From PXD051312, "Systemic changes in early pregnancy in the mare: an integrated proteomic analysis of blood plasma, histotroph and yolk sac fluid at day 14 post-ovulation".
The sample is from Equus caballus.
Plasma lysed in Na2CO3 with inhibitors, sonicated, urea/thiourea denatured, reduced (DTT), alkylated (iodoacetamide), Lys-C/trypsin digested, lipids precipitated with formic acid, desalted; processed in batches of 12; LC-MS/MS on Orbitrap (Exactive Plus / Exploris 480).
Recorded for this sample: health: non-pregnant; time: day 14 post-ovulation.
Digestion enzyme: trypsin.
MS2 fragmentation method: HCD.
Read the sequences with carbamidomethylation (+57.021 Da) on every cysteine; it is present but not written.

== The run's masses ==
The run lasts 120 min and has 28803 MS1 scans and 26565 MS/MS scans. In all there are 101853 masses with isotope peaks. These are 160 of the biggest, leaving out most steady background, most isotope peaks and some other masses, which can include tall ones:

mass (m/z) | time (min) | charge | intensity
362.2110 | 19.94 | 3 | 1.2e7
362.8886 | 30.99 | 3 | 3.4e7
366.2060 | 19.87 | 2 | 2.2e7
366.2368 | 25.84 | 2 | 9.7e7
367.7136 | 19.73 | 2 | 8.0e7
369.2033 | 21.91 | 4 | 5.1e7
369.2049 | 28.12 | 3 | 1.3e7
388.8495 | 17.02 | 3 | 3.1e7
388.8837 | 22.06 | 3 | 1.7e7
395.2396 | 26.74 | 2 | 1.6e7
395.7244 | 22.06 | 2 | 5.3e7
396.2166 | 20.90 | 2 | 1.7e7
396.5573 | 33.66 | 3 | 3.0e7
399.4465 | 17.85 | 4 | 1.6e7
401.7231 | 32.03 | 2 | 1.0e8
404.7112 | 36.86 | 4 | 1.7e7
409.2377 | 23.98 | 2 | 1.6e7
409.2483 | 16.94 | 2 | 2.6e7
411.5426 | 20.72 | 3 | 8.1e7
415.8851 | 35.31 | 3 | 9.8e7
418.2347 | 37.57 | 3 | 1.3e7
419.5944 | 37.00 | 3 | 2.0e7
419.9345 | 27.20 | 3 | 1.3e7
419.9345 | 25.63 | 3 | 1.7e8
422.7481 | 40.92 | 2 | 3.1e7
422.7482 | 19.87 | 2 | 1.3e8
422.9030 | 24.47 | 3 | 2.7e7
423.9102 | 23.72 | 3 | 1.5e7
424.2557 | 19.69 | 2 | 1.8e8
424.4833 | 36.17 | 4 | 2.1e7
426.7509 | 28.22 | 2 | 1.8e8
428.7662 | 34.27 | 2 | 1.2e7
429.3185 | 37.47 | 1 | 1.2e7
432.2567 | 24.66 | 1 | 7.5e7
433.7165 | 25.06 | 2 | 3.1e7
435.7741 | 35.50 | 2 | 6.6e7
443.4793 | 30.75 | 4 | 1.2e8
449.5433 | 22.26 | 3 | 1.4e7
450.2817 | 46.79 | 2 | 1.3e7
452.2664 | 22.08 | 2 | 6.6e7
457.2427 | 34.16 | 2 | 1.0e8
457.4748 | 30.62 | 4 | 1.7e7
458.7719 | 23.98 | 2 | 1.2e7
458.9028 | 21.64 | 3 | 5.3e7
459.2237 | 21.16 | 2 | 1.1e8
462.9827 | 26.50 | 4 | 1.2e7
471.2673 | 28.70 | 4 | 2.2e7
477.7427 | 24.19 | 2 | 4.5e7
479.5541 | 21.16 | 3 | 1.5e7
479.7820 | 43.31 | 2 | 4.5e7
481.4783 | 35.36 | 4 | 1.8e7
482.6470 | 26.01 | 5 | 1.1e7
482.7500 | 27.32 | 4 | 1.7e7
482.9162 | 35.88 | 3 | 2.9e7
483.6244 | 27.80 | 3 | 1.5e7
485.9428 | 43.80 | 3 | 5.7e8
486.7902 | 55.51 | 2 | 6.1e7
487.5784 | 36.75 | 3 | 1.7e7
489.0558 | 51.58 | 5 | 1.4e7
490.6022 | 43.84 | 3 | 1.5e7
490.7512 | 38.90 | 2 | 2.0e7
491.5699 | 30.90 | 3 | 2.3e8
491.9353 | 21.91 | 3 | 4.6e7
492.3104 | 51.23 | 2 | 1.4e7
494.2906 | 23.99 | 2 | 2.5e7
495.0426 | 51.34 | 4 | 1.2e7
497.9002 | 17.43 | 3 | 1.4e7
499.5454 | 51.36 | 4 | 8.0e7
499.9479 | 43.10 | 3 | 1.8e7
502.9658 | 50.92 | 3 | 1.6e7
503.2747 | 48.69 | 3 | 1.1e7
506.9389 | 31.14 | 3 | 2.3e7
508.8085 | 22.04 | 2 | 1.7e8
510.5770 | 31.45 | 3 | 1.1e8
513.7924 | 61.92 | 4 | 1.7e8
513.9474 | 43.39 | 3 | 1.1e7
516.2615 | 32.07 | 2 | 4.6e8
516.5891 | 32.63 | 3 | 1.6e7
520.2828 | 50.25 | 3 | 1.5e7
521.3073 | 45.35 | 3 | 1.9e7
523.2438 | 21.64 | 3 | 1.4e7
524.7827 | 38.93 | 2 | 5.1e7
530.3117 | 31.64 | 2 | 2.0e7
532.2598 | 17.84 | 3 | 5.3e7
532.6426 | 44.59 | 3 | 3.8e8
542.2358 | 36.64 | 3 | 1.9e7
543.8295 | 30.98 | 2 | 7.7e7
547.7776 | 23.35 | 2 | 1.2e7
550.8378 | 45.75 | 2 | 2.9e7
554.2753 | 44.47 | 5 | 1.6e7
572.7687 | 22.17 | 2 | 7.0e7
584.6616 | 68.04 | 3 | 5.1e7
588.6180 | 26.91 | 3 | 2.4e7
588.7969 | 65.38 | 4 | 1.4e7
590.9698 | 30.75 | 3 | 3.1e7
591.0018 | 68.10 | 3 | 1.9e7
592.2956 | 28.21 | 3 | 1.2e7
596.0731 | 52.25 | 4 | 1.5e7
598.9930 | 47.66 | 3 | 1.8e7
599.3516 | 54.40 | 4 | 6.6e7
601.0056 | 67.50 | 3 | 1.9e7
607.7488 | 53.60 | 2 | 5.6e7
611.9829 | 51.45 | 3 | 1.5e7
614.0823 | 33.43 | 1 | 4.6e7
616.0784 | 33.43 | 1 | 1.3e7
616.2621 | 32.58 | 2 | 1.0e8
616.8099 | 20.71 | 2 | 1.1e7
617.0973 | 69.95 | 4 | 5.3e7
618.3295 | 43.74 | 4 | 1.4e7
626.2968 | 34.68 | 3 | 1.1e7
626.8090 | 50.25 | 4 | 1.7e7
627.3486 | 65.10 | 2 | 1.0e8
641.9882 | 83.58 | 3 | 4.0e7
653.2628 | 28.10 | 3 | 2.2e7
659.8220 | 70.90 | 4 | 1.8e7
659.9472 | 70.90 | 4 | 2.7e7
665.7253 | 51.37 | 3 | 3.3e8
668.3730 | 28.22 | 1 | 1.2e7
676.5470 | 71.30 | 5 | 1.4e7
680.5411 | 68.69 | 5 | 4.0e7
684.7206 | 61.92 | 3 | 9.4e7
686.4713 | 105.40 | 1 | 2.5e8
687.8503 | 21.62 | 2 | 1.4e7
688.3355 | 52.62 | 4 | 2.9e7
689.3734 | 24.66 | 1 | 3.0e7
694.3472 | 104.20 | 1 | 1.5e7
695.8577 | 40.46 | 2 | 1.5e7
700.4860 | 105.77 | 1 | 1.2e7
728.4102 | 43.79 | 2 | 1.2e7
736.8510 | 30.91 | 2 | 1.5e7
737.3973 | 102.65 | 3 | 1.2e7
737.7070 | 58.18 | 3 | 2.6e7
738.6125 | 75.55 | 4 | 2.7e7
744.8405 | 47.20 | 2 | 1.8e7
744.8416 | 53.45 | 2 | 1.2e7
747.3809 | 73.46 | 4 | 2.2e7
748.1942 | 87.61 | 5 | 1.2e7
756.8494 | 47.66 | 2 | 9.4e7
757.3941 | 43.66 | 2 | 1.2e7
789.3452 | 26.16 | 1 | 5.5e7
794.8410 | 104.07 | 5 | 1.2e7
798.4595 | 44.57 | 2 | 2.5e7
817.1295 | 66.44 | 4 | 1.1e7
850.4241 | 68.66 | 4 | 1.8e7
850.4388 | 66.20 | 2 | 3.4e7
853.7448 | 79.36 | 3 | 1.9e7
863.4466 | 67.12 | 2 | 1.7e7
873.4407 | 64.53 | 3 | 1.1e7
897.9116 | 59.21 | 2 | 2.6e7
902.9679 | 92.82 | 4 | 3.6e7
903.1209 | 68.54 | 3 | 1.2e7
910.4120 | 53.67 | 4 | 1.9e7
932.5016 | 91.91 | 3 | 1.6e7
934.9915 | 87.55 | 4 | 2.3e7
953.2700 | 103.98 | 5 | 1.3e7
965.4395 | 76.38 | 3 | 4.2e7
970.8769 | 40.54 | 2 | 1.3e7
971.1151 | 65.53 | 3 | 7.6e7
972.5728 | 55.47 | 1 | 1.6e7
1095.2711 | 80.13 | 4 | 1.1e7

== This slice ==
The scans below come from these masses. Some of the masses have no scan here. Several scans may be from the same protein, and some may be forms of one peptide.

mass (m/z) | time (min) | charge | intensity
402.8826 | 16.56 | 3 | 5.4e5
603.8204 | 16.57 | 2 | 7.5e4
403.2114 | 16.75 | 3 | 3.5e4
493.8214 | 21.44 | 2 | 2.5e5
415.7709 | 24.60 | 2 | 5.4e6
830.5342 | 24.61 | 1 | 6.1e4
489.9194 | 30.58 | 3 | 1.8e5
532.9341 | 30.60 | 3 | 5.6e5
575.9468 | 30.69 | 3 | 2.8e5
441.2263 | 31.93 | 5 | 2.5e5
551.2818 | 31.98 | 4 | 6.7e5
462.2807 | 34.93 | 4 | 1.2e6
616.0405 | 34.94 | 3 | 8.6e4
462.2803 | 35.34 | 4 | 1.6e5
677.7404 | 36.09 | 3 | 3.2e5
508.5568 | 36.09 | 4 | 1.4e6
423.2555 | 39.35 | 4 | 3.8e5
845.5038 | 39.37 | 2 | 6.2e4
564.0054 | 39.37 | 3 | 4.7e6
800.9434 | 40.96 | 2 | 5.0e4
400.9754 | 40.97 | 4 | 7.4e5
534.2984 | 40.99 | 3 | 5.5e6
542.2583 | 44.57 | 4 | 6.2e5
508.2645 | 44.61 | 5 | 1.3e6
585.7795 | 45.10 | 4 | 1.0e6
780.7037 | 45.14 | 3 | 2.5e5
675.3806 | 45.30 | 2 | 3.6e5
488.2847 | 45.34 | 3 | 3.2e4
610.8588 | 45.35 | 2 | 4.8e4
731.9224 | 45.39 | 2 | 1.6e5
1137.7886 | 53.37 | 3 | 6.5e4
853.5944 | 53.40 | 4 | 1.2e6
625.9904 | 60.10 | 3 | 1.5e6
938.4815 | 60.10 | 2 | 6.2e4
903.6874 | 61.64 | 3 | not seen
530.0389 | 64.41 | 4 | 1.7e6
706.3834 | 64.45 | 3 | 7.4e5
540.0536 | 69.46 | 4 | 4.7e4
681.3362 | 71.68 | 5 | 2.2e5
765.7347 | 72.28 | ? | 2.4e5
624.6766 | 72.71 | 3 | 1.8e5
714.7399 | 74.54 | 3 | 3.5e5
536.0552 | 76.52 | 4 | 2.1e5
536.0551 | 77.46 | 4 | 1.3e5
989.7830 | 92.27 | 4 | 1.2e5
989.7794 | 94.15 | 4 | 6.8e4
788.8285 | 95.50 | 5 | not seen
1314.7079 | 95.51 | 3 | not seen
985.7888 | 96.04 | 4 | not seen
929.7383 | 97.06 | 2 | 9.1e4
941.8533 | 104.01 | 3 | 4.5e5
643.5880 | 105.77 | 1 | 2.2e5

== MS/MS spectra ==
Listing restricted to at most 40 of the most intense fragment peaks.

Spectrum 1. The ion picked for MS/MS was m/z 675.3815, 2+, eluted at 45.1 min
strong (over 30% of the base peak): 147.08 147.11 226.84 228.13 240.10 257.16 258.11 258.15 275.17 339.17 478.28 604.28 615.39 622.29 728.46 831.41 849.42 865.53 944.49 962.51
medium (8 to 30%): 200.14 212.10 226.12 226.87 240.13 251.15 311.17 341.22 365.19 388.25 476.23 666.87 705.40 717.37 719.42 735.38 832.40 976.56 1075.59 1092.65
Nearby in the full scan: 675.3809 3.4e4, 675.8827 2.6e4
Fragment ions: 147.11 (y1); 200.14 (int(QV-CO)); 228.13 (int(QV)); 240.10 (b2-H2O); 251.15 (int(HI)); 257.16 (y2-H2O); 258.11 (b2); 258.15 (y2-NH3); 275.17 (y2); 339.17 (b3-H2O); 341.22 (int(INL)); 365.19 (int(VQH)); 388.25 (y3); 478.28 (int(VQHI)); 604.28 (b5-H2O); 615.39 (y5); 622.29 (b5); 666.87 (precursor-NH3^2+); 717.37 (b6-H2O); 728.46 (y6); 735.38 (b6); 831.41 (b7-H2O); 832.40 (b7-NH3); 849.42 (b7); 865.53 (y7); 944.49 (b8-H2O); 962.51 (b8); 976.56 (y8-NH3); 1075.59 (b9); 1092.65 (y9)
Proposed sequence: EQVQHINLLQK
P(correct): 0.99
Alternative assignments: none
Source protein: Fibrinogen alpha chain (FGA, A0A3Q2HTG2)

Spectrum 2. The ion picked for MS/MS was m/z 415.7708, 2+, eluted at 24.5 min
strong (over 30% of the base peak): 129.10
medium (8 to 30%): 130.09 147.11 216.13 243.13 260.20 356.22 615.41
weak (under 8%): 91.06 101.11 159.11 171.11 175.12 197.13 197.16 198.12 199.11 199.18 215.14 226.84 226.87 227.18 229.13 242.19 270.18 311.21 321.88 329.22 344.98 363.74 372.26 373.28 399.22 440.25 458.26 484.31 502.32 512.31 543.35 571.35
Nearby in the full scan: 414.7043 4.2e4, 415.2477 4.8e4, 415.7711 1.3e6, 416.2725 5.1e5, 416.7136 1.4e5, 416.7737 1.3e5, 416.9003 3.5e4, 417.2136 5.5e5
Fragment ions: 101.11 (Imm-K); 129.10 (y1-H2O); 130.09 (y1-NH3); 147.11 (y1); 198.12 (b2-H2O); 199.11 (b2-NH3); 199.18 (int(IL-CO)); 215.14 (int(IE-CO)); 216.13 (b2); 227.18 (int(IL)); 242.19 (y2-H2O); 243.13 (int(IE)); 260.20 (y2); 311.21 (b3-H2O); 329.22 (b3); 356.22 (int(IEI)); 363.74 (y6-NH3^2+); 372.26 (y6^2+); 373.28 (y3); 440.25 (b4-H2O); 458.26 (b4); 484.31 (y4-H2O); 502.32 (y4); 543.35 (a5); 571.35 (b5); 615.41 (y5)
Proposed sequence: SKIEILK
P(correct): 0.95
Alternative assignments: none
Source protein: Fibrinogen alpha chain (FGA, A0A3Q2HTG2)

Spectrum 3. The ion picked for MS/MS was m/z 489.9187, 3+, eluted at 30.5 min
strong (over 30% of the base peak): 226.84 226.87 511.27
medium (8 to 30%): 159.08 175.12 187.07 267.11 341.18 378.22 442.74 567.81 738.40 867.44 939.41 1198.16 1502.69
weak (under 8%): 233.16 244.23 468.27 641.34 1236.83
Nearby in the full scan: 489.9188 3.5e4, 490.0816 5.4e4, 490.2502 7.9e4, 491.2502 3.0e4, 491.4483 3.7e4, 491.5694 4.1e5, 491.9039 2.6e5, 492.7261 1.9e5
Fragment ions: 159.08 (a2); 175.12 (y1); 187.07 (b2); 267.11 (int(HE)); 378.22 (y8^2+); 442.74 (y9^2+); 468.27 (y4-NH3); 511.27 (y10^2+); 567.81 (y11^2+); 641.34 (y12^2+); 738.40 (y8-NH3); 867.44 (y9-NH3)
Proposed sequence: GEFLHEGGGVRGPR
P(correct): 0.90
Alternative assignments: none
Source protein: Fibrinogen alpha chain (FGA, A0A3Q2HTG2)

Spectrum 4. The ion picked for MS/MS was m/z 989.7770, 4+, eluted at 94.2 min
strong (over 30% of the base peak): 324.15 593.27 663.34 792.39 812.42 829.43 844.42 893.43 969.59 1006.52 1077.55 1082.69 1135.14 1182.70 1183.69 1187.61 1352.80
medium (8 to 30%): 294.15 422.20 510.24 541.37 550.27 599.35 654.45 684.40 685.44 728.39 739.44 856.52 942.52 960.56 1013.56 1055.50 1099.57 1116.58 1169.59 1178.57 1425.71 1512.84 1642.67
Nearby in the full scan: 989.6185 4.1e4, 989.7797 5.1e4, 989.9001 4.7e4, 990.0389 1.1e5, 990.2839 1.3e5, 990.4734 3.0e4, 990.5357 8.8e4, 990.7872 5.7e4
Fragment ions: 294.15 (y2); 324.15 (int(PPE)); 422.20 (y3); 510.24 (int(PPEW)); 541.37 (b5); 550.27 (y4); 599.35 (y5-CH4SO); 654.45 (b6); 663.34 (y5); 728.39 (y6-CH4SO); 792.39 (y6); 812.42 (y14-CH4SO^2+); 829.43 (y7-CH4SO); 844.42 (y14^2+); 856.52 (b8); 893.43 (y7); 942.52 (y8-CH4SO); 969.59 (b9); 1006.52 (y8); 1013.56 (y9-CH4SO); 1077.55 (y9); 1082.69 (b10); 1135.14 (b21^2+); 1512.84 (b14)
Proposed sequence: LKVSLLSDLLPADFKSQLQTAPPEWTALTEIQQM[+15.9949]K
P(correct): 0.90
Alternative assignments: none
Source protein: Fibrinogen alpha chain (FGA, A0A3Q2HTG2)

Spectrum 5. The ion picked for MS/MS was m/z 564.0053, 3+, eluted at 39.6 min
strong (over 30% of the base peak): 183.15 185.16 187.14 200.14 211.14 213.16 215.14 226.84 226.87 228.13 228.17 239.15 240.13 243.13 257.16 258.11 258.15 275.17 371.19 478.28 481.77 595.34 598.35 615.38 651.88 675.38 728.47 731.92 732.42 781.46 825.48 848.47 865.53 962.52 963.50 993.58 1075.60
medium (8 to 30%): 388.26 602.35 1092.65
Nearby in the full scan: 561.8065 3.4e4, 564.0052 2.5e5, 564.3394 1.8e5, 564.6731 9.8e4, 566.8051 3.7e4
Compared with scan 1, this peptide measures about 340.25 Da heavier. Recurring here: scan 1's y2, y3, y5, y6, y7 and y9. Shifted by that mass: scan 1's b2 to 598.35 (b5 here).
Fragment ions: 185.16 (int(VI-CO)); 200.14 (int(QV-CO)); 211.14 (b2-NH3); 213.16 (int(VI)); 215.14 (int(IE-CO)); 228.13 (int(QV)); 228.17 (b2); 243.13 (int(IE)); 257.16 (y2-H2O); 258.11 (int(EQ)); 258.15 (y2-NH3); 275.17 (y2); 371.19 (int(IEQ)); 388.26 (y3); 478.28 (int(VQHI)); 481.77 (b8^2+); 595.34 (b10^2+); 598.35 (b5); 602.35 (y10-NH3^2+); 615.38 (y5); 651.88 (b11^2+); 675.38 (y11^2+); 728.47 (y6); 731.92 (y12^2+); 732.42 (y12^2+ isotope); 781.46 (y13^2+); 825.48 (b7); 865.53 (y7); 993.58 (y8); 1092.65 (y9)
Proposed sequence: KVIEQVQHINLLQK
P(correct): 0.99
Alternative assignments: none
Source protein: Fibrinogen alpha chain (FGA, A0A3Q2HTG2)

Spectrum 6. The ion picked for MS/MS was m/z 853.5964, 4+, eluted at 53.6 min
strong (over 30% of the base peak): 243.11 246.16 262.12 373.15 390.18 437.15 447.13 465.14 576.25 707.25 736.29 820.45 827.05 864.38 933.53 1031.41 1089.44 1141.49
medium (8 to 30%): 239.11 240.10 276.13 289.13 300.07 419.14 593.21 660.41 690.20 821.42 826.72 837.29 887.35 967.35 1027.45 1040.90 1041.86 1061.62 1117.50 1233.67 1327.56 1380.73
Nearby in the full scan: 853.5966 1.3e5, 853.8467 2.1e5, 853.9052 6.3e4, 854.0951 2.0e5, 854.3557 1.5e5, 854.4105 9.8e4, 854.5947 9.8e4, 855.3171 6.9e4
Fragment ions: 239.11 (b2-H2O); 240.10 (b2-NH3); 447.13 (int(SDED)); 576.25 (y5); 736.29 (y6); 864.38 (y7); 887.35 (y14^2+); 967.35 (y15^2+); 1027.45 (y8); 1031.41 (b9-NH3); 1040.90 (y16^2+); 1089.44 (y17^2+); 1141.49 (y9); 1327.56 (y10)
Proposed sequence: QQSACKETDWPFCSDEDWNYKCPSGCR
P(correct): 0.90
Alternative assignments: none
Source protein: Fibrinogen alpha chain (FGA, A0A3Q2HTG2)

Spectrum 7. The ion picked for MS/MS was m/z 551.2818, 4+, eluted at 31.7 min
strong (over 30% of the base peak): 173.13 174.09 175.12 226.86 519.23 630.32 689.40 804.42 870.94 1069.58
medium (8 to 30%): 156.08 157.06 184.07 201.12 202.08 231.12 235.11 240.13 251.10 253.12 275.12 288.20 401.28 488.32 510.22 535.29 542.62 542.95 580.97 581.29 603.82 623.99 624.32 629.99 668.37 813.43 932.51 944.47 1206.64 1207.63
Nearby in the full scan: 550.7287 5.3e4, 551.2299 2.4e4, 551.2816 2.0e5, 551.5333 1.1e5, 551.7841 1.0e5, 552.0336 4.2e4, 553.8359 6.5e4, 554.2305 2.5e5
Fragment ions: 173.13 (int(SL-CO)); 174.09 (a2); 175.12 (y1); 184.07 (b2-H2O); 201.12 (int(SL)); 202.08 (b2); 275.12 (int(HH)); 288.20 (y2); 401.28 (y3); 488.32 (y4); 535.29 (y9^2+); 542.62 (y13^3+); 542.95 (y13^3+ isotope); 580.97 (y14^3+); 603.82 (y10^2+); 629.99 (y15^3+); 630.32 (y15^3+ isotope); 689.40 (y6); 804.42 (y7); 813.43 (y13^2+); 870.94 (y14^2+); 932.51 (y8); 944.47 (y15^2+); 1069.58 (y9); 1206.64 (y10)
Proposed sequence: NSLFDYQKHHKDSNSLIR
P(correct): 0.99
Alternative assignments: none
Source protein: Fibrinogen alpha chain (FGA, A0A3Q2HTG2)

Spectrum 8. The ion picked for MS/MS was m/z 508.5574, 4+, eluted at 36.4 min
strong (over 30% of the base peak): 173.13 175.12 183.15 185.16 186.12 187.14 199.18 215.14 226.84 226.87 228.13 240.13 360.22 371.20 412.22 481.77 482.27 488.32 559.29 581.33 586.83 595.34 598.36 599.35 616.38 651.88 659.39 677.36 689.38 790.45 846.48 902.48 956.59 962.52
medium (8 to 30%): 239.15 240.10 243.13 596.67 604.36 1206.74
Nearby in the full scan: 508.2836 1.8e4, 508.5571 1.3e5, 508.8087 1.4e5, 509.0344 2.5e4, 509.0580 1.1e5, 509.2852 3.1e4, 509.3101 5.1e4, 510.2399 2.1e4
Compared with scan 5, the neutral mass is about 341.21 Da heavier. Recurring here: scan 5's b5, b8^2+, b10^2+ and b11^2+. Moved by the same mass: scan 5's y2 to 616.38 (y5 here), y5 to 956.59 (y8 here), y7 to 1206.74 (y10 here).
Fragment ions: 360.22 (y3); 371.20 (int(QKN)); 481.77 (b8^2+); 482.27 (b8^2+ isotope); 488.32 (y4); 581.33 (b5-NH3); 586.83 (b10-NH3^2+); 595.34 (b10^2+); 598.36 (b5); 599.35 (y5-NH3); 616.38 (y5); 651.88 (b11^2+); 659.39 (y11-NH3^2+); 956.59 (y8); 1206.74 (y10)
Proposed sequence: KVIEQVQHINLLQKNVK
P(correct): 0.99
Alternative assignments: none
Source protein: Fibrinogen alpha chain (FGA, A0A3Q2HTG2)

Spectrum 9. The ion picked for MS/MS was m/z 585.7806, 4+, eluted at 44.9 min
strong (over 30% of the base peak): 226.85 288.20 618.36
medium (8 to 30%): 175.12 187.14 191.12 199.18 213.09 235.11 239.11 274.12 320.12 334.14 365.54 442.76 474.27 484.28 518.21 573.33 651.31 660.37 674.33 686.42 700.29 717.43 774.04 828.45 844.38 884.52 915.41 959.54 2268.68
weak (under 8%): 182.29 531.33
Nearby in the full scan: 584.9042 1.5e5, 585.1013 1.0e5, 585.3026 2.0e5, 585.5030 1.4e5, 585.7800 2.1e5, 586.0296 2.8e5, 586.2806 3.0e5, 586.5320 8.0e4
Fragment ions: 175.12 (y1); 288.20 (y2); 320.12 (b3); 334.14 (int(DFA)); 531.33 (y4); 618.36 (y5); 674.33 (y18^3+); 717.43 (y6); 828.45 (y7-NH3); 959.54 (y8)
Proposed sequence: GDFADAGNRDNTFNQVSKDLR
P(correct): 0.90
Alternative assignments: none
Source protein: Fibrinogen alpha chain (FGA, A0A3Q2HTG2)

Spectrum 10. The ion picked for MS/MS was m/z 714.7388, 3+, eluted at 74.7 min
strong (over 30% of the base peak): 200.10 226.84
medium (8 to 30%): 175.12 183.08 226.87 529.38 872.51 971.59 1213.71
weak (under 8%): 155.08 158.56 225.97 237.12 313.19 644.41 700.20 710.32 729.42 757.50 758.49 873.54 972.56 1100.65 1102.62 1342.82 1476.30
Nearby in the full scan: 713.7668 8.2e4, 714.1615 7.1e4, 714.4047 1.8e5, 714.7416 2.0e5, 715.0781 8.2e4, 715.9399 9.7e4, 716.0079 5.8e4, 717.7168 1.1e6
Fragment ions: 175.12 (y1); 183.08 (b2-NH3); 200.10 (b2); 313.19 (b3); 529.38 (y4); 644.41 (y5); 757.50 (y6); 872.51 (y7); 971.59 (y8); 1100.65 (y9); 1213.71 (y10)
Proposed sequence: AQLIDMKQLEVDIDIKIR as its M+1 isotope
P(correct): 0.99
Alternative assignments: none
Source protein: Fibrinogen alpha chain (FGA, A0A3Q2HTG2)

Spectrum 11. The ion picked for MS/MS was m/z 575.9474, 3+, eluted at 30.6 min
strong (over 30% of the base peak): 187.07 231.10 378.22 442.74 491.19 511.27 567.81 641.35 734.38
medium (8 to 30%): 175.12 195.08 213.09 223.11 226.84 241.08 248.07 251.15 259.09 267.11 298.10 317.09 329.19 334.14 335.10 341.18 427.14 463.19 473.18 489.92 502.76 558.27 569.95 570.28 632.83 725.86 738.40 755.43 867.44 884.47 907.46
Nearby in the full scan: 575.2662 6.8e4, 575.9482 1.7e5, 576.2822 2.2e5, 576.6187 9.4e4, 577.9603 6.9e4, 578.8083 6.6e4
Compared with scan 3, this peptide measures about 258.09 Da heavier. The peaks in common include scan 3's y1, y8^2+, y9^2+, y10^2+, y11^2+ and y12^2+.
Fragment ions: 175.12 (y1); 187.07 (int(EG)); 231.10 (a2); 241.08 (b2-H2O); 251.15 (int(LH)); 259.09 (b2); 267.11 (int(HE)); 298.10 (b3-H2O); 329.19 (y3); 334.14 (int(GEF)); 378.22 (y8^2+); 427.14 (b4-H2O); 442.74 (y9^2+); 489.92 (y14^3+); 502.76 (y10-NH3^2+); 511.27 (y10^2+); 567.81 (y11^2+); 569.95 (precursor-H2O^3+); 570.28 (precursor-NH3^3+); 632.83 (y12-NH3^2+); 641.35 (y12^2+); 725.86 (y14-NH3^2+); 734.38 (y14^2+); 738.40 (y8-NH3); 755.43 (y8); 867.44 (y9-NH3); 884.47 (y9)
Proposed sequence: EEGEFLHEGGGVRGPR
P(correct): 0.99
Alternative assignments: none
Source protein: Fibrinogen alpha chain (FGA, A0A3Q2HTG2)

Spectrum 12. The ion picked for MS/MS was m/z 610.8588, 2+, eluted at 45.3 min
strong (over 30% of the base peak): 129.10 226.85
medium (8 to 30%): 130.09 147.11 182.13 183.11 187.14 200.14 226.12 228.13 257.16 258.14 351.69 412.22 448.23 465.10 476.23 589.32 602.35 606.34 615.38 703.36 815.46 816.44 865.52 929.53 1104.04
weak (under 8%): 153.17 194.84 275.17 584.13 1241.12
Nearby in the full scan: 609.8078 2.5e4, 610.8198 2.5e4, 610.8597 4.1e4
Against scan 1, this peptide measures about 129.05 Da lighter. The peaks in common include that scan's y1, y2, y5 and y7. Moved by the same mass: scan 1's b6 to 606.34 (b5 here).
Fragment ions: 129.10 (y1-H2O); 130.09 (y1-NH3); 147.11 (y1); 200.14 (a2); 228.13 (b2); 257.16 (y2-H2O); 258.14 (y2-NH3); 275.17 (y2); 351.69 (b6-H2O^2+); 476.23 (b4-NH3); 589.32 (b5-NH3); 602.35 (precursor-NH3^2+); 606.34 (b5); 615.38 (y5); 703.36 (b6-NH3); 815.46 (b7-H2O); 816.44 (b7-NH3); 865.52 (y7); 929.53 (b8-NH3)
Proposed sequence: QVQHINLLQK
P(correct): 0.99
Alternative assignments: none
Source protein: Fibrinogen alpha chain (FGA, A0A3Q2HTG2)

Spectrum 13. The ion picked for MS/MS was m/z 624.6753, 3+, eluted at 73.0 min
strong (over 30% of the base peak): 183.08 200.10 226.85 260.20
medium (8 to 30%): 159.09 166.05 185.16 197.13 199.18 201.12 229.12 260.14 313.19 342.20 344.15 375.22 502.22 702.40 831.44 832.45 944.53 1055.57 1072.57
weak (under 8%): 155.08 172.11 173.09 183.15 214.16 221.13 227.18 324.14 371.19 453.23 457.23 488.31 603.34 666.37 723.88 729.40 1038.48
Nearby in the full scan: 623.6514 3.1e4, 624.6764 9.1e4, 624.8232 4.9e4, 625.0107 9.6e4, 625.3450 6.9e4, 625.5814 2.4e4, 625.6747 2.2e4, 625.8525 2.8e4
Fragment ions: 172.11 (a2); 183.08 (b2-NH3); 199.18 (int(LI-CO)); 200.10 (b2); 201.12 (int(ID-CO)); 227.18 (int(LI)); 229.12 (int(ID)); 260.14 (int(MK)); 260.20 (y2); 313.19 (b3); 342.20 (int(LID)); 344.15 (int(EVD)); 375.22 (y3); 457.23 (int(LEVD)); 488.31 (y4); 603.34 (y5); 666.37 (y11^2+); 702.40 (y6); 723.88 (y12^2+); 944.53 (y8); 1055.57 (y9-NH3)
Proposed sequence: AQLIDMKQLEVDIDIK
P(correct): 0.99
Alternative assignments: none
Source protein: Fibrinogen alpha chain (FGA, A0A3Q2HTG2)

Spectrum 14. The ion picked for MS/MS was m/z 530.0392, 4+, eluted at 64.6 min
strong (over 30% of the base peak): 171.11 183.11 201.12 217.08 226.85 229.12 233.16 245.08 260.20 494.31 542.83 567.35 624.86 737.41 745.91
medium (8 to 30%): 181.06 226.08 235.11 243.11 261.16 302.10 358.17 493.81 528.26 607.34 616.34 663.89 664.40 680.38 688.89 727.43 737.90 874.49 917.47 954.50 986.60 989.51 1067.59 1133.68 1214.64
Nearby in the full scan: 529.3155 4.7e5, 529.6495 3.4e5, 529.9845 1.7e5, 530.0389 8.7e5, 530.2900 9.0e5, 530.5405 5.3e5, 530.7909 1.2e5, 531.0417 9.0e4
Fragment ions: 171.11 (b2); 260.20 (y2); 493.81 (y8^2+); 494.31 (y8^2+ isotope); 528.26 (b5); 567.35 (y9^2+); 616.34 (y10-NH3^2+); 624.86 (y10^2+); 680.38 (y11-NH3^2+); 688.89 (y11^2+); 737.41 (y12-NH3^2+); 745.91 (y12^2+); 917.47 (y15^2+); 986.60 (y8); 1133.68 (y9)
Proposed sequence: GLIDEVNQDFTNRINKLK
P(correct): 0.99
Alternative assignments: none
Source protein: Fibrinogen alpha chain (FGA, A0A3Q2HTG2)

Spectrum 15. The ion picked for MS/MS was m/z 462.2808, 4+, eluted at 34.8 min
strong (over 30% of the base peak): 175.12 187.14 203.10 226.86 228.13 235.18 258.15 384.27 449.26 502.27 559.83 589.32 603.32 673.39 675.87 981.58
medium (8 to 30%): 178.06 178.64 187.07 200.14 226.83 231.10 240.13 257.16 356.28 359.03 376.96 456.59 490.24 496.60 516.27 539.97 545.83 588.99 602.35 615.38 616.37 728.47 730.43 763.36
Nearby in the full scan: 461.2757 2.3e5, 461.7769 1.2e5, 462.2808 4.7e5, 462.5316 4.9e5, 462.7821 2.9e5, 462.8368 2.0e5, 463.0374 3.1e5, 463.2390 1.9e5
Against scan 5, this peptide measures about 156.10 Da heavier. Shared peaks include that scan's y5 and y6. Shifted by that mass, divided by the ion's charge: scan 5's b2 to 384.27 (b3 here), b7 to 981.58 (b8 here), b8^2+ to 559.83 (b9^2+ here), b10^2+ to 673.39 (b11^2+ here).
Fragment ions: 257.16 (y2-H2O); 258.15 (y2-NH3); 356.28 (a3); 384.27 (b3); 449.26 (b11^3+); 559.83 (b9^2+); 602.35 (y10-NH3^2+); 615.38 (y5); 616.37 (b10^2+); 673.39 (b11^2+); 728.47 (y6); 981.58 (b8)
Proposed sequence: RKVIEQVQHINLLQK
P(correct): 0.90
Alternative assignments: none
Source protein: Fibrinogen alpha chain (FGA, A0A3Q2HTG2)

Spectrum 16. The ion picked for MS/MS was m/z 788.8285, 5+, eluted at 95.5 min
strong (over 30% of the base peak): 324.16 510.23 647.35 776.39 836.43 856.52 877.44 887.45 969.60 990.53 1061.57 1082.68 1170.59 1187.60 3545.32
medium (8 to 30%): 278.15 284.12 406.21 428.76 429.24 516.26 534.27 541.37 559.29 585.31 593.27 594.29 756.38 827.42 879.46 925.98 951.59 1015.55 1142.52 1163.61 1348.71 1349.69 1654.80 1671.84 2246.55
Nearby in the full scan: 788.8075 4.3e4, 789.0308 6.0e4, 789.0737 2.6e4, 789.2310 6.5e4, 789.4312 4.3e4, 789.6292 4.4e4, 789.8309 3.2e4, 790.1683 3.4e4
Compared with scan 4, this peptide measures about 15.97 Da lighter. Shared peaks include that scan's b5, b8, b9 and b10. Moved by the same mass, divided by the ion's charge: that scan's y7 to 877.44, y8 to 990.53, y9 to 1061.57, y14^2+ to 836.43.
Fragment ions: 278.15 (y2); 284.12 (int(PAD)); 324.16 (int(PPE)); 406.21 (y3); 428.76 (b8^2+); 429.24 (int(LLSD)); 510.23 (int(PPEW)); 516.26 (y4-H2O); 534.27 (y4); 541.37 (b5); 559.29 (int(PADFK)); 647.35 (y5); 776.39 (y6); 827.42 (y14-H2O^2+); 836.43 (y14^2+); 856.52 (b8); 877.44 (y7); 951.59 (b9-H2O); 969.60 (b9); 990.53 (y8); 1061.57 (y9); 1082.68 (b10); 1348.71 (y11); 1654.80 (y14-NH3); 1671.84 (y14)
Proposed sequence: LKVSLLSDLLPADFKSQLQTAPPEWTALTEIQQMK
P(correct): 0.90
Alternative assignments: none
Source protein: Fibrinogen alpha chain (FGA, A0A3Q2HTG2)

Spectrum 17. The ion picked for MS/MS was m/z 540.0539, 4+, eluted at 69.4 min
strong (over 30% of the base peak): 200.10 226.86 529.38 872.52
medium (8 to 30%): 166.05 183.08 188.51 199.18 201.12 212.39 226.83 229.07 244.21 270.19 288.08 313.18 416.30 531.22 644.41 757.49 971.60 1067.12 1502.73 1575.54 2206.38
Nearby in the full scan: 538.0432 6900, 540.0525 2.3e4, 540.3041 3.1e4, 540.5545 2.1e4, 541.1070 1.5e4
Fragment ions: 183.08 (b2-NH3); 200.10 (b2); 270.19 (y2-H2O); 313.18 (b3); 416.30 (y3); 529.38 (y4); 644.41 (y5); 757.49 (y6); 872.52 (y7); 971.60 (y8)
Proposed sequence: AQLIDM[+15.9949]KQLEVDIDIKIR
P(correct): 0.90
Alternative assignments: none
Source protein: Fibrinogen alpha chain (FGA, A0A3Q2HTG2)

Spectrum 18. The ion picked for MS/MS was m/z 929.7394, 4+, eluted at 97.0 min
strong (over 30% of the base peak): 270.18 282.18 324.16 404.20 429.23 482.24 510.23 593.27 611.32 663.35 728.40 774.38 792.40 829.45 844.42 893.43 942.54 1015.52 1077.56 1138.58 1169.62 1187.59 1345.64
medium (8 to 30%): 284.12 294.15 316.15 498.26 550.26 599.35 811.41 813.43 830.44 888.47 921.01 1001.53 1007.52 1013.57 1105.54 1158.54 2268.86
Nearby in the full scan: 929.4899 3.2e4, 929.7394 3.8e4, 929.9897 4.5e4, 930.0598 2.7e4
Fragment ions: 282.18 (b3-H2O); 284.12 (int(PAD)); 294.15 (y2); 316.15 (int(LSD)); 324.16 (int(PPE)); 404.20 (y3-H2O); 429.23 (int(LLSD)); 510.23 (int(PPEW)); 550.26 (y4); 599.35 (y5-CH4SO); 663.35 (y5); 774.38 (y6-H2O); 792.40 (y6); 844.42 (y14^2+); 893.43 (y7); 1077.56 (y9)
Proposed sequence: VSLLSDLLPADFKSQLQTAPPEWTALTEIQQM[+15.9949]K as its M+1 isotope
P(correct): 0.60
Alternative assignments: none
Source protein: Fibrinogen alpha chain (FGA, A0A3Q2HTG2), if the peptide is right

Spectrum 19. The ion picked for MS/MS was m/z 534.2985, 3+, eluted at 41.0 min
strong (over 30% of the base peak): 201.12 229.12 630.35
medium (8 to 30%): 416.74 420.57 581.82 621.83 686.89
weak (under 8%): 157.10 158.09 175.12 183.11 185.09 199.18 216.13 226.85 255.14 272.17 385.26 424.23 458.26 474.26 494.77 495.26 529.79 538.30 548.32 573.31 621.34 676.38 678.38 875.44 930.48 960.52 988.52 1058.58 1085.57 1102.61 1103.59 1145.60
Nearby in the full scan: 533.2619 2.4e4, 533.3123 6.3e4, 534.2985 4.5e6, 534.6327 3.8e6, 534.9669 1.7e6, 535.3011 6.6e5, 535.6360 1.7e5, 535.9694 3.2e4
Fragment ions: 157.10 (int(PS-CO)); 158.09 (y1-NH3); 175.12 (y1); 185.09 (int(PS)); 201.12 (a2); 216.13 (int(SK)); 229.12 (b2); 255.14 (y2-NH3); 272.17 (y2); 385.26 (y3); 416.74 (y6^2+); 420.57 (y10^3+); 458.26 (y11^3+); 474.26 (y7^2+); 529.79 (y8-NH3^2+); 538.30 (y8^2+); 548.32 (y4); 573.31 (y9-NH3^2+); 581.82 (y9^2+); 621.34 (y10-H2O^2+); 621.83 (y10-NH3^2+); 630.35 (y10^2+); 676.38 (y5); 678.38 (y11-NH3^2+); 686.89 (y11^2+); 930.48 (y7-NH3); 1058.58 (y8-NH3); 1145.60 (y9-NH3)
Proposed sequence: DLLPSKDRQYLPR
P(correct): 0.99
Alternative assignments: none
Source protein: Fibrinogen alpha chain (FGA, A0A3Q2HTG2)

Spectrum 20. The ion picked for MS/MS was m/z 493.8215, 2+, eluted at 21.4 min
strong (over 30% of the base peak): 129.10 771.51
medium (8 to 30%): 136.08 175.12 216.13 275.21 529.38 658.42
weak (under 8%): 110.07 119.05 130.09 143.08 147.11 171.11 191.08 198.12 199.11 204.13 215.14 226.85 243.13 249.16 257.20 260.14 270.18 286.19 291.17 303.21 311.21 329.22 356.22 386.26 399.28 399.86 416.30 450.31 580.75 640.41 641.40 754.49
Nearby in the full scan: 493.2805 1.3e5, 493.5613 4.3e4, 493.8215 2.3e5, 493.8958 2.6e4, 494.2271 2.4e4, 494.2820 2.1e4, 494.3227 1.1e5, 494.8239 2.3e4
Relative to scan 2, this peptide measures about 156.10 Da heavier. Recurring here: scan 2's b2 and b3. Moved by the same mass: scan 2's y1 to 303.21 (y2 here), y2 to 416.30 (y3 here), y3 to 529.38 (y4 here), y4 to 658.42 (y5 here), y5 to 771.51 (y6 here).
Fragment ions: 175.12 (y1); 198.12 (b2-H2O); 199.11 (b2-NH3); 215.14 (int(IE-CO)); 216.13 (b2); 243.13 (int(IE)); 286.19 (y2-NH3); 303.21 (y2); 311.21 (b3-H2O); 329.22 (b3); 356.22 (int(IEI)); 386.26 (y6^2+); 399.28 (y3-NH3); 416.30 (y3); 450.31 (y7^2+); 529.38 (y4); 640.41 (y5-H2O); 641.40 (y5-NH3); 658.42 (y5); 754.49 (y6-NH3); 771.51 (y6)
Proposed sequence: SKIEILKR
P(correct): 0.99
Alternative assignments: none
Source protein: Fibrinogen alpha chain (FGA, A0A3Q2HTG2)

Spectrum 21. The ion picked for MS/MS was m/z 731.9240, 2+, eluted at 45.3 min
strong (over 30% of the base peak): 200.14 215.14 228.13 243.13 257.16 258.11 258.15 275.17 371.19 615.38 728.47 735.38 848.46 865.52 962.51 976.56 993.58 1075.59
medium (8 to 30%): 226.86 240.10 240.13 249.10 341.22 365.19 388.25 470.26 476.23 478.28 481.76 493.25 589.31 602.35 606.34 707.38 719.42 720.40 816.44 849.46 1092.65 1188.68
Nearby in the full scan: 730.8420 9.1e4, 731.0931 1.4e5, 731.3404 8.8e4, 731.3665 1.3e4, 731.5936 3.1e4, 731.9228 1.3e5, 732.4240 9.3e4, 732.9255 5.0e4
Relative to scan 1, this peptide measures about 113.09 Da heavier. Shared peaks include scan 1's y2, y3, y5, y6, y7 and y9. Moved by the same mass: that scan's b2 to 371.19 (b3 here), b5 to 735.38 (b6 here), b6 to 848.46 (b7 here), b7 to 962.51 (b8 here), b8 to 1075.59 (b9 here).
Fragment ions: 200.14 (int(QV-CO)); 215.14 (a2); 228.13 (int(QV)); 240.10 (int(EQ-H2O)); 243.13 (b2); 257.16 (y2-H2O); 258.11 (int(EQ)); 258.15 (y2-NH3); 275.17 (y2); 341.22 (int(INL)); 365.19 (int(VQH)); 371.19 (b3); 388.25 (y3); 470.26 (b4); 478.28 (int(VQHI)); 481.76 (b8^2+); 493.25 (int(QVQH)); 602.35 (y10-NH3^2+); 615.38 (y5); 707.38 (a6); 728.47 (y6); 735.38 (b6); 848.46 (b7); 865.52 (y7); 962.51 (b8); 976.56 (y8-NH3); 993.58 (y8); 1075.59 (b9); 1092.65 (y9); 1188.68 (b10)
Proposed sequence: IEQVQHINLLQK
P(correct): 0.99
Alternative assignments: none
Source protein: Fibrinogen alpha chain (FGA, A0A3Q2HTG2)

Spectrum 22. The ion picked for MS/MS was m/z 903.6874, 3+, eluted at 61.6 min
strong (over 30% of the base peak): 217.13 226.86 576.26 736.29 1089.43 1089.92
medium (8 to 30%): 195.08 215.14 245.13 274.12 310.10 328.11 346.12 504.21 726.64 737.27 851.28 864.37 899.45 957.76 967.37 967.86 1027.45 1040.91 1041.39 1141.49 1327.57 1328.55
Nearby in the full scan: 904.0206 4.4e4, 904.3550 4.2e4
Against scan 6, the neutral mass is about 702.32 Da lighter. Recurring here: scan 6's y5, y6, y8, y9, y10, y15^2+, y16^2+ and y17^2+.
Fragment ions: 217.13 (int(PF-CO)); 245.13 (int(PF)); 328.11 (b3-H2O); 346.12 (b3); 576.26 (y5); 736.29 (y6); 967.37 (y15^2+); 1027.45 (y8); 1040.91 (y16^2+); 1089.43 (y17^2+); 1089.92 (y17^2+ isotope); 1141.49 (y9); 1327.57 (y10)
Proposed sequence: ETDWPFCSDEDWNYKCPSGCR
P(correct): 0.99
Alternative assignments: none
Source protein: Fibrinogen alpha chain (FGA, A0A3Q2HTG2)

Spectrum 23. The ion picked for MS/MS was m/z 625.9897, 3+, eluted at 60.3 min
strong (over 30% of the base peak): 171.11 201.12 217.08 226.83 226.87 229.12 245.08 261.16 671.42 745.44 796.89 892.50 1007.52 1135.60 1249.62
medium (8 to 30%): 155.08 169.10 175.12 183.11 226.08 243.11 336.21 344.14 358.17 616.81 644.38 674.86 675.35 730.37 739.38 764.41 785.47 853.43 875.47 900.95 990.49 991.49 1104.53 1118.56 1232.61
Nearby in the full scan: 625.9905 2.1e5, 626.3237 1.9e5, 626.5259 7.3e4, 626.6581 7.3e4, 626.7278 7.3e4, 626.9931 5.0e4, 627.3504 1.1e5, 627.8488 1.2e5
Against scan 14, the neutral mass is about 241.18 Da lighter. Recurring here: scan 14's b2. Moved by the same mass, divided by the ion's charge: that scan's y8 to 745.44 (y6 here), y9 to 892.50 (y7 here), y15^2+ to 796.89 (y13^2+ here).
Fragment ions: 171.11 (b2); 201.12 (int(ID-CO)); 217.08 (int(DE-CO)); 229.12 (int(ID)); 243.11 (int(NQ)); 245.08 (int(DE)); 261.16 (y2); 344.14 (int(DEV)); 616.81 (y10-NH3^2+); 644.38 (y5); 674.86 (y11^2+); 675.35 (y11^2+ isotope); 730.37 (y12-H2O^2+); 739.38 (y12^2+); 745.44 (y6); 796.89 (y13^2+); 853.43 (y14^2+); 875.47 (y7-NH3); 892.50 (y7); 990.49 (y8-NH3); 991.49 (y8-NH3 isotope); 1007.52 (y8); 1118.56 (y9-NH3); 1135.60 (y9); 1232.61 (y10-NH3); 1249.62 (y10)
Proposed sequence: GLIDEVNQDFTNRINK
P(correct): 0.99
Alternative assignments: none
Source protein: Fibrinogen alpha chain (FGA, A0A3Q2HTG2)

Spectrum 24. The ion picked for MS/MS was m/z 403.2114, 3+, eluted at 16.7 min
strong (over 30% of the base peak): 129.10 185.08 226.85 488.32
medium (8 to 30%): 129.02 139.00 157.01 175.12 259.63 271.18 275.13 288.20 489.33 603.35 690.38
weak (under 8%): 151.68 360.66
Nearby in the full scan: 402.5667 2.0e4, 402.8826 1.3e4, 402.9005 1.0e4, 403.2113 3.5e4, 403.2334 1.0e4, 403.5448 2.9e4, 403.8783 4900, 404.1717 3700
Relative to scan 7, the neutral mass is about 994.49 Da lighter. Recurring here: that scan's y1, y2 and y4.
Fragment ions: 175.12 (y1); 259.63 (b4^2+); 271.18 (y2-NH3); 275.13 (b2); 288.20 (y2); 360.66 (b6^2+); 488.32 (y4); 603.35 (y5); 690.38 (y6)
Proposed sequence: HHKDSN[+0.9840]SLIR
P(correct): 0.99
Alternative assignments: none
Source protein: Fibrinogen alpha chain (FGA, A0A3Q2HTG2)

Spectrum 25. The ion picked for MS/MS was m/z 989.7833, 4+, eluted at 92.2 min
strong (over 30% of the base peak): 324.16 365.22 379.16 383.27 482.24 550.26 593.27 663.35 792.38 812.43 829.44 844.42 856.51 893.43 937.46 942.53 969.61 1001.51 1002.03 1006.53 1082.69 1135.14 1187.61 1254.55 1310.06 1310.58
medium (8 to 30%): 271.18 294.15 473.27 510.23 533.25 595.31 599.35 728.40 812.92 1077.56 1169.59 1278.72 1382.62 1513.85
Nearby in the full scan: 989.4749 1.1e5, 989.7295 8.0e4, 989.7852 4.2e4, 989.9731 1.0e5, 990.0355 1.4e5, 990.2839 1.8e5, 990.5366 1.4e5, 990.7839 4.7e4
The same precursor as scan 4, but 2 min earlier. Recurring here: that scan's y2, y4, y5, y6, y7, y8, y9 and y14^2+.
Fragment ions: 271.18 (b5^2+); 294.15 (y2); 324.16 (int(PPE)); 510.23 (int(PPEW)); 550.26 (y4); 599.35 (y5-CH4SO); 663.35 (y5); 728.40 (y6-CH4SO); 792.38 (y6); 829.44 (y7-CH4SO); 844.42 (y14^2+); 856.51 (b8); 893.43 (y7); 969.61 (b9); 1006.53 (y8); 1077.56 (y9); 1082.69 (b10); 1135.14 (b21^2+)
Proposed sequence: LKVSLLSDLLPADFKSQLQTAPPEWTALTEIQQM[+15.9949]K
P(correct): 0.90
Alternative assignments: none
Source protein: Fibrinogen alpha chain (FGA, A0A3Q2HTG2)

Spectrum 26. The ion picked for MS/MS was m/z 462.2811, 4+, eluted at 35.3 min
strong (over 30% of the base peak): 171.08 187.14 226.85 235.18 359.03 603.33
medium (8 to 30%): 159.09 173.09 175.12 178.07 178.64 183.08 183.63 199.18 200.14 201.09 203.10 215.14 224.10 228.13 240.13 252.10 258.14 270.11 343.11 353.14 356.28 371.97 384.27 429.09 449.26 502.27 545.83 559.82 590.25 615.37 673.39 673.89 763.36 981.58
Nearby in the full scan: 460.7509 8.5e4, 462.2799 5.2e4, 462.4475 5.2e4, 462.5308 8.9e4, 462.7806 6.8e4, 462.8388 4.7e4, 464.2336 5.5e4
The same precursor as scan 15. Shared peaks include scan 15's b3, b8, b9^2+, b11^2+, b11^3+ and y5.
Fragment ions: 183.63 (b3-H2O^2+); 258.14 (y2-NH3); 356.28 (a3); 384.27 (b3); 449.26 (b11^3+); 559.82 (b9^2+); 615.37 (y5); 673.39 (b11^2+); 673.89 (b11^2+ isotope); 981.58 (b8)
Proposed sequence: RKVIEQVQHINLLQK
P(correct): 0.90
Alternative assignments: none
Source protein: Fibrinogen alpha chain (FGA, A0A3Q2HTG2)

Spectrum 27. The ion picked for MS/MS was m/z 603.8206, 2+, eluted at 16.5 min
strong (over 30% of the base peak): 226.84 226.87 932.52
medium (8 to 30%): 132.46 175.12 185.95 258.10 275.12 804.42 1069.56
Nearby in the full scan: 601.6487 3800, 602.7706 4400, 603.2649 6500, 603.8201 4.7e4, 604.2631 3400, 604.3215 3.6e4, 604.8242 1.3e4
Compared with scan 7, this peptide measures about 995.47 Da lighter. The peaks in common include scan 7's y1, y7 and y8.
Fragment ions: 175.12 (y1); 275.12 (b2); 804.42 (y7); 932.52 (y8)
Proposed sequence: HHKDSNSLIR
P(correct): 0.90
Alternative assignments: none
Source protein: Fibrinogen alpha chain (FGA, A0A3Q2HTG2)

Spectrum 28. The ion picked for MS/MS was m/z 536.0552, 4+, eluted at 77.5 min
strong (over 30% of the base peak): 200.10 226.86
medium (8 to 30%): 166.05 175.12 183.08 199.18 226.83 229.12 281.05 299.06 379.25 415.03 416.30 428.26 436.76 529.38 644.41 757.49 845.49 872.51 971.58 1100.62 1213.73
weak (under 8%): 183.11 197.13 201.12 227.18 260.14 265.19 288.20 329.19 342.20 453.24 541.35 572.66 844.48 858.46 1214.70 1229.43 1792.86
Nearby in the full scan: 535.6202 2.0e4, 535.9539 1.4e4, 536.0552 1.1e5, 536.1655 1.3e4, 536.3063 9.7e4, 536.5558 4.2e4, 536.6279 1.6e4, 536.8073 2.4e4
Against scan 17, this peptide measures about 15.99 Da lighter. Shared peaks include that scan's b2, y3, y4, y5, y6, y7 and y8.
Fragment ions: 175.12 (y1); 183.08 (b2-NH3); 200.10 (b2); 201.12 (int(ID-CO)); 229.12 (int(ID)); 260.14 (int(MK)); 265.19 (y4^2+); 288.20 (y2); 342.20 (int(LID)); 379.25 (y6^2+); 416.30 (y3); 436.76 (y7^2+); 529.38 (y4); 644.41 (y5); 757.49 (y6); 858.46 (y14^2+); 872.51 (y7); 971.58 (y8); 1100.62 (y9); 1213.73 (y10)
Proposed sequence: AQLIDMKQLEVDIDIKIR
P(correct): 0.99
Alternative assignments: none
Source protein: Fibrinogen alpha chain (FGA, A0A3Q2HTG2)

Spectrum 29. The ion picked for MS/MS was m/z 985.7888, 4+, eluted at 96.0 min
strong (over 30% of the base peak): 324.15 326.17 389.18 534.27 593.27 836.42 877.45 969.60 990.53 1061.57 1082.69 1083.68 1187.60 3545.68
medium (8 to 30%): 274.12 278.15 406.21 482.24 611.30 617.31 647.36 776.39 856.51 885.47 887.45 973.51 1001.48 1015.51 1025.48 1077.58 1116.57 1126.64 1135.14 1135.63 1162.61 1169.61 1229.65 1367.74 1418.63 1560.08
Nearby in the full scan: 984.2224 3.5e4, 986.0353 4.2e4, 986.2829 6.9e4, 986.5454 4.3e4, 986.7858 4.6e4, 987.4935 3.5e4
The same neutral mass as scan 16, at another charge. The peaks in common include that scan's y3, y4, y5, y6, y7, y8, y9 and y14^2+.
Fragment ions: 278.15 (y2); 324.15 (int(PPE)); 389.18 (y3-NH3); 406.21 (y3); 534.27 (y4); 647.36 (y5); 776.39 (y6); 836.42 (y14^2+); 856.51 (b8); 877.45 (y7); 969.60 (b9); 973.51 (y8-NH3); 990.53 (y8); 1061.57 (y9); 1082.69 (b10); 1126.64 (b21-NH3^2+); 1135.14 (b21^2+); 1162.61 (y10)
Proposed sequence: LKVSLLSDLLPADFKSQLQTAPPEWTALTEIQQMK
P(correct): 0.90
Alternative assignments: none
Source protein: Fibrinogen alpha chain (FGA, A0A3Q2HTG2)

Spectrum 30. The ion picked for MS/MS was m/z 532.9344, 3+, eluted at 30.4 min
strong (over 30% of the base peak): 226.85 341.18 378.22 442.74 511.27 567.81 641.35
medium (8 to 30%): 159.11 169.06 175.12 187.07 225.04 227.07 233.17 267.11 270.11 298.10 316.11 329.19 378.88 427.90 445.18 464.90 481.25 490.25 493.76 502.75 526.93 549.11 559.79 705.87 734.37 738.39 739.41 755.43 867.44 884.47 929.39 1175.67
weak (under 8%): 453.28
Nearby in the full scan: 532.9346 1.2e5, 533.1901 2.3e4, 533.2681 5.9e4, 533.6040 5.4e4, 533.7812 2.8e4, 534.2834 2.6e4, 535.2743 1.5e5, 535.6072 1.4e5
Relative to scan 11, this peptide measures about 129.04 Da lighter. Recurring here: scan 11's y8, y8^2+, y9, y9^2+, y10^2+, y11^2+, y12^2+ and y14^2+.
Fragment ions: 169.06 (b2-H2O); 175.12 (y1); 187.07 (b2); 267.11 (int(HE)); 298.10 (b3-H2O); 316.11 (b3); 329.19 (y3); 378.22 (y8^2+); 427.90 (y12^3+); 442.74 (y9^2+); 502.75 (y10-NH3^2+); 511.27 (y10^2+); 526.93 (precursor-H2O^3+); 567.81 (y11^2+); 641.35 (y12^2+); 705.87 (y13^2+); 734.37 (y14^2+); 755.43 (y8); 867.44 (y9-NH3); 884.47 (y9)
Proposed sequence: EGEFLHEGGGVRGPR
P(correct): 0.99
Alternative assignments: none
Source protein: Fibrinogen alpha chain (FGA, A0A3Q2HTG2)

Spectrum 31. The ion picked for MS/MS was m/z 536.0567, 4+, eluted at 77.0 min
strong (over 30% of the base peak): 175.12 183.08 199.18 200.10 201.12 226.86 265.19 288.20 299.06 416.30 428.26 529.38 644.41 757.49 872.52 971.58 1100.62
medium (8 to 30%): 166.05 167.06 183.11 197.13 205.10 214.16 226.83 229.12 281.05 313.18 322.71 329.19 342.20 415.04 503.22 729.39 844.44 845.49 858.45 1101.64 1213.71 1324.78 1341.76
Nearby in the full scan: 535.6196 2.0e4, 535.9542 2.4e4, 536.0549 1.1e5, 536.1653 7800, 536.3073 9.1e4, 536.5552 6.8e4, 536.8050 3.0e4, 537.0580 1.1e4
Same precursor as scan 28. The peaks in common include scan 28's y4, y4^2+, y5, y6, y7, y8, y9 and y10.
Fragment ions: 175.12 (y1); 183.08 (b2-NH3); 200.10 (b2); 201.12 (int(ID-CO)); 229.12 (int(ID)); 265.19 (y4^2+); 288.20 (y2); 313.18 (b3); 322.71 (y5^2+); 342.20 (int(LID)); 416.30 (y3); 529.38 (y4); 644.41 (y5); 757.49 (y6); 872.52 (y7); 971.58 (y8); 1100.62 (y9); 1213.71 (y10); 1341.76 (y11)
Proposed sequence: AQLIDMKQLEVDIDIKIR
P(correct): 0.99
Alternative assignments: none
Source protein: Fibrinogen alpha chain (FGA, A0A3Q2HTG2)

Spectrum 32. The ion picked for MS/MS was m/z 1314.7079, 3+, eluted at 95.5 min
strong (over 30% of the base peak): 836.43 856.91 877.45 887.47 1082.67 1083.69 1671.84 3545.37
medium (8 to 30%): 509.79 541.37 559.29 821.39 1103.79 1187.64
Fragment ions: 541.37 (b5); 559.29 (int(PADFK)); 836.43 (y14^2+); 877.45 (y7); 1082.67 (b10); 1671.84 (y14)
Proposed sequence: LKVSLLSDLLPADFKSQLQTAPPEWTALTEIQQMK as its M+2 isotope
P(correct): 0.45
Alternative assignments: LKVSLLSDLLPADFKSQLQ[+0.9840]TAPPEWTALTEIQQMK as its M+1 isotope, 0.05; LKVSLLSDLLPADFKSQ[+0.9840]LQTAPPEWTALTEIQQMK as its M+1 isotope, 0.05
Either deamidation, or the instrument picked a heavier isotope.
Source protein: Fibrinogen alpha chain (FGA, A0A3Q2HTG2), if the peptide is right

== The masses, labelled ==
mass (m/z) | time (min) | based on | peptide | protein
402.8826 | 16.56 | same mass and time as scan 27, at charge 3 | HHKDSNSLIR | FGA
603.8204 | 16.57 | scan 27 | HHKDSNSLIR | FGA
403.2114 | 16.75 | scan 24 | HHKDSN[+0.9840]SLIR | FGA
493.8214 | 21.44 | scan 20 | SKIEILKR | FGA
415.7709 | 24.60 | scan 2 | SKIEILK | FGA
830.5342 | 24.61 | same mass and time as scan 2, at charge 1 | SKIEILK | FGA
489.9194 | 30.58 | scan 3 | GEFLHEGGGVRGPR | FGA
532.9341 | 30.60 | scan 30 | EGEFLHEGGGVRGPR | FGA
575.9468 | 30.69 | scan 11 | EEGEFLHEGGGVRGPR | FGA
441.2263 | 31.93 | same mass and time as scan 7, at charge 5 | NSLFDYQKHHKDSNSLIR | FGA
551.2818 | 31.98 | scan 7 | NSLFDYQKHHKDSNSLIR | FGA
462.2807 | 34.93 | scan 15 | RKVIEQVQHINLLQK | FGA
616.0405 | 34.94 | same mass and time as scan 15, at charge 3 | RKVIEQVQHINLLQK | FGA
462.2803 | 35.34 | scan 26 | RKVIEQVQHINLLQK | FGA
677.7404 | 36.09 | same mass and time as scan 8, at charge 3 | KVIEQVQHINLLQKNVK | FGA
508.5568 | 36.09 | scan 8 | KVIEQVQHINLLQKNVK | FGA
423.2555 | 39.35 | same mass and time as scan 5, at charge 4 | KVIEQVQHINLLQK | FGA
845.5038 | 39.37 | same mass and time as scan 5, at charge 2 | KVIEQVQHINLLQK | FGA
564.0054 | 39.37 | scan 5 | KVIEQVQHINLLQK | FGA
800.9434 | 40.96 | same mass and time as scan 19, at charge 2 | DLLPSKDRQYLPR | FGA
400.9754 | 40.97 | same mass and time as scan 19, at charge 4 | DLLPSKDRQYLPR | FGA
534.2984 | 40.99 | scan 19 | DLLPSKDRQYLPR | FGA
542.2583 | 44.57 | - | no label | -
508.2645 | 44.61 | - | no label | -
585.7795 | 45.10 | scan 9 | GDFADAGNRDNTFNQVSKDLR | FGA
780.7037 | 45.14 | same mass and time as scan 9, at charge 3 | GDFADAGNRDNTFNQVSKDLR | FGA
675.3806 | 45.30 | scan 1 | EQVQHINLLQK | FGA
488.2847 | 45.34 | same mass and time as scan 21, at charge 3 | IEQVQHINLLQK | FGA
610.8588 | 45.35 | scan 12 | QVQHINLLQK | FGA
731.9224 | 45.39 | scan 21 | IEQVQHINLLQK | FGA
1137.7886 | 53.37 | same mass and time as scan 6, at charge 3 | QQSACKETDWPFCSDEDWNYKCPSGCR | FGA
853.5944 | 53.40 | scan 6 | QQSACKETDWPFCSDEDWNYKCPSGCR | FGA
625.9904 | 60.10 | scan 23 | GLIDEVNQDFTNRINK | FGA
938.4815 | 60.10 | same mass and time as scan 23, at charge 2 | GLIDEVNQDFTNRINK | FGA
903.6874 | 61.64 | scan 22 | ETDWPFCSDEDWNYKCPSGCR | FGA
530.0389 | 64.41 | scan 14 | GLIDEVNQDFTNRINKLK | FGA
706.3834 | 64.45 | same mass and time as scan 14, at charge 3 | GLIDEVNQDFTNRINKLK | FGA
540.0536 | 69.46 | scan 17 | AQLIDM[+15.9949]KQLEVDIDIKIR | FGA
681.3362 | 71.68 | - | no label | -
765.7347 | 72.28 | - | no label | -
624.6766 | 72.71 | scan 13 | AQLIDMKQLEVDIDIK | FGA
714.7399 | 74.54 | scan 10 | AQLIDMKQLEVDIDIKIR as its M+1 isotope | FGA
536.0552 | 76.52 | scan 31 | AQLIDMKQLEVDIDIKIR | FGA
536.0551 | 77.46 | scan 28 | AQLIDMKQLEVDIDIKIR | FGA
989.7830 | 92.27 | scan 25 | LKVSLLSDLLPADFKSQLQTAPPEWTALTEIQQM[+15.9949]K | FGA
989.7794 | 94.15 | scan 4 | LKVSLLSDLLPADFKSQLQTAPPEWTALTEIQQM[+15.9949]K | FGA
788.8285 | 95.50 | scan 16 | LKVSLLSDLLPADFKSQLQTAPPEWTALTEIQQMK | FGA
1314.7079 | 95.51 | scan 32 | LKVSLLSDLLPADFKSQLQTAPPEWTALTEIQQMK as its M+2 isotope (only a guess) | FGA, if the peptide is right
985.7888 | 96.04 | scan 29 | LKVSLLSDLLPADFKSQLQTAPPEWTALTEIQQMK | FGA
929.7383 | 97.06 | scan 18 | VSLLSDLLPADFKSQLQTAPPEWTALTEIQQM[+15.9949]K as its M+1 isotope (uncertain) | FGA, if the peptide is right
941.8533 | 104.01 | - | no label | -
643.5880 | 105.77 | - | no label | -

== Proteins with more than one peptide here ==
- Scans 1, 2, 3, 4, 5, 6, 7, 8, 9, 10, 11, 12, 13, 14, 15, 16, 17, 19, 20, 21, 22, 23, 24, 25, 26, 27, 28, 29, 30 and 31: 22 peptides of Fibrinogen alpha chain (FGA, A0A3Q2HTG2). These scans cover residues 20-35, 40-66, 69-104, 112-175 and 208-255 of its 733 residues. Scans 18 and 32 may belong here too.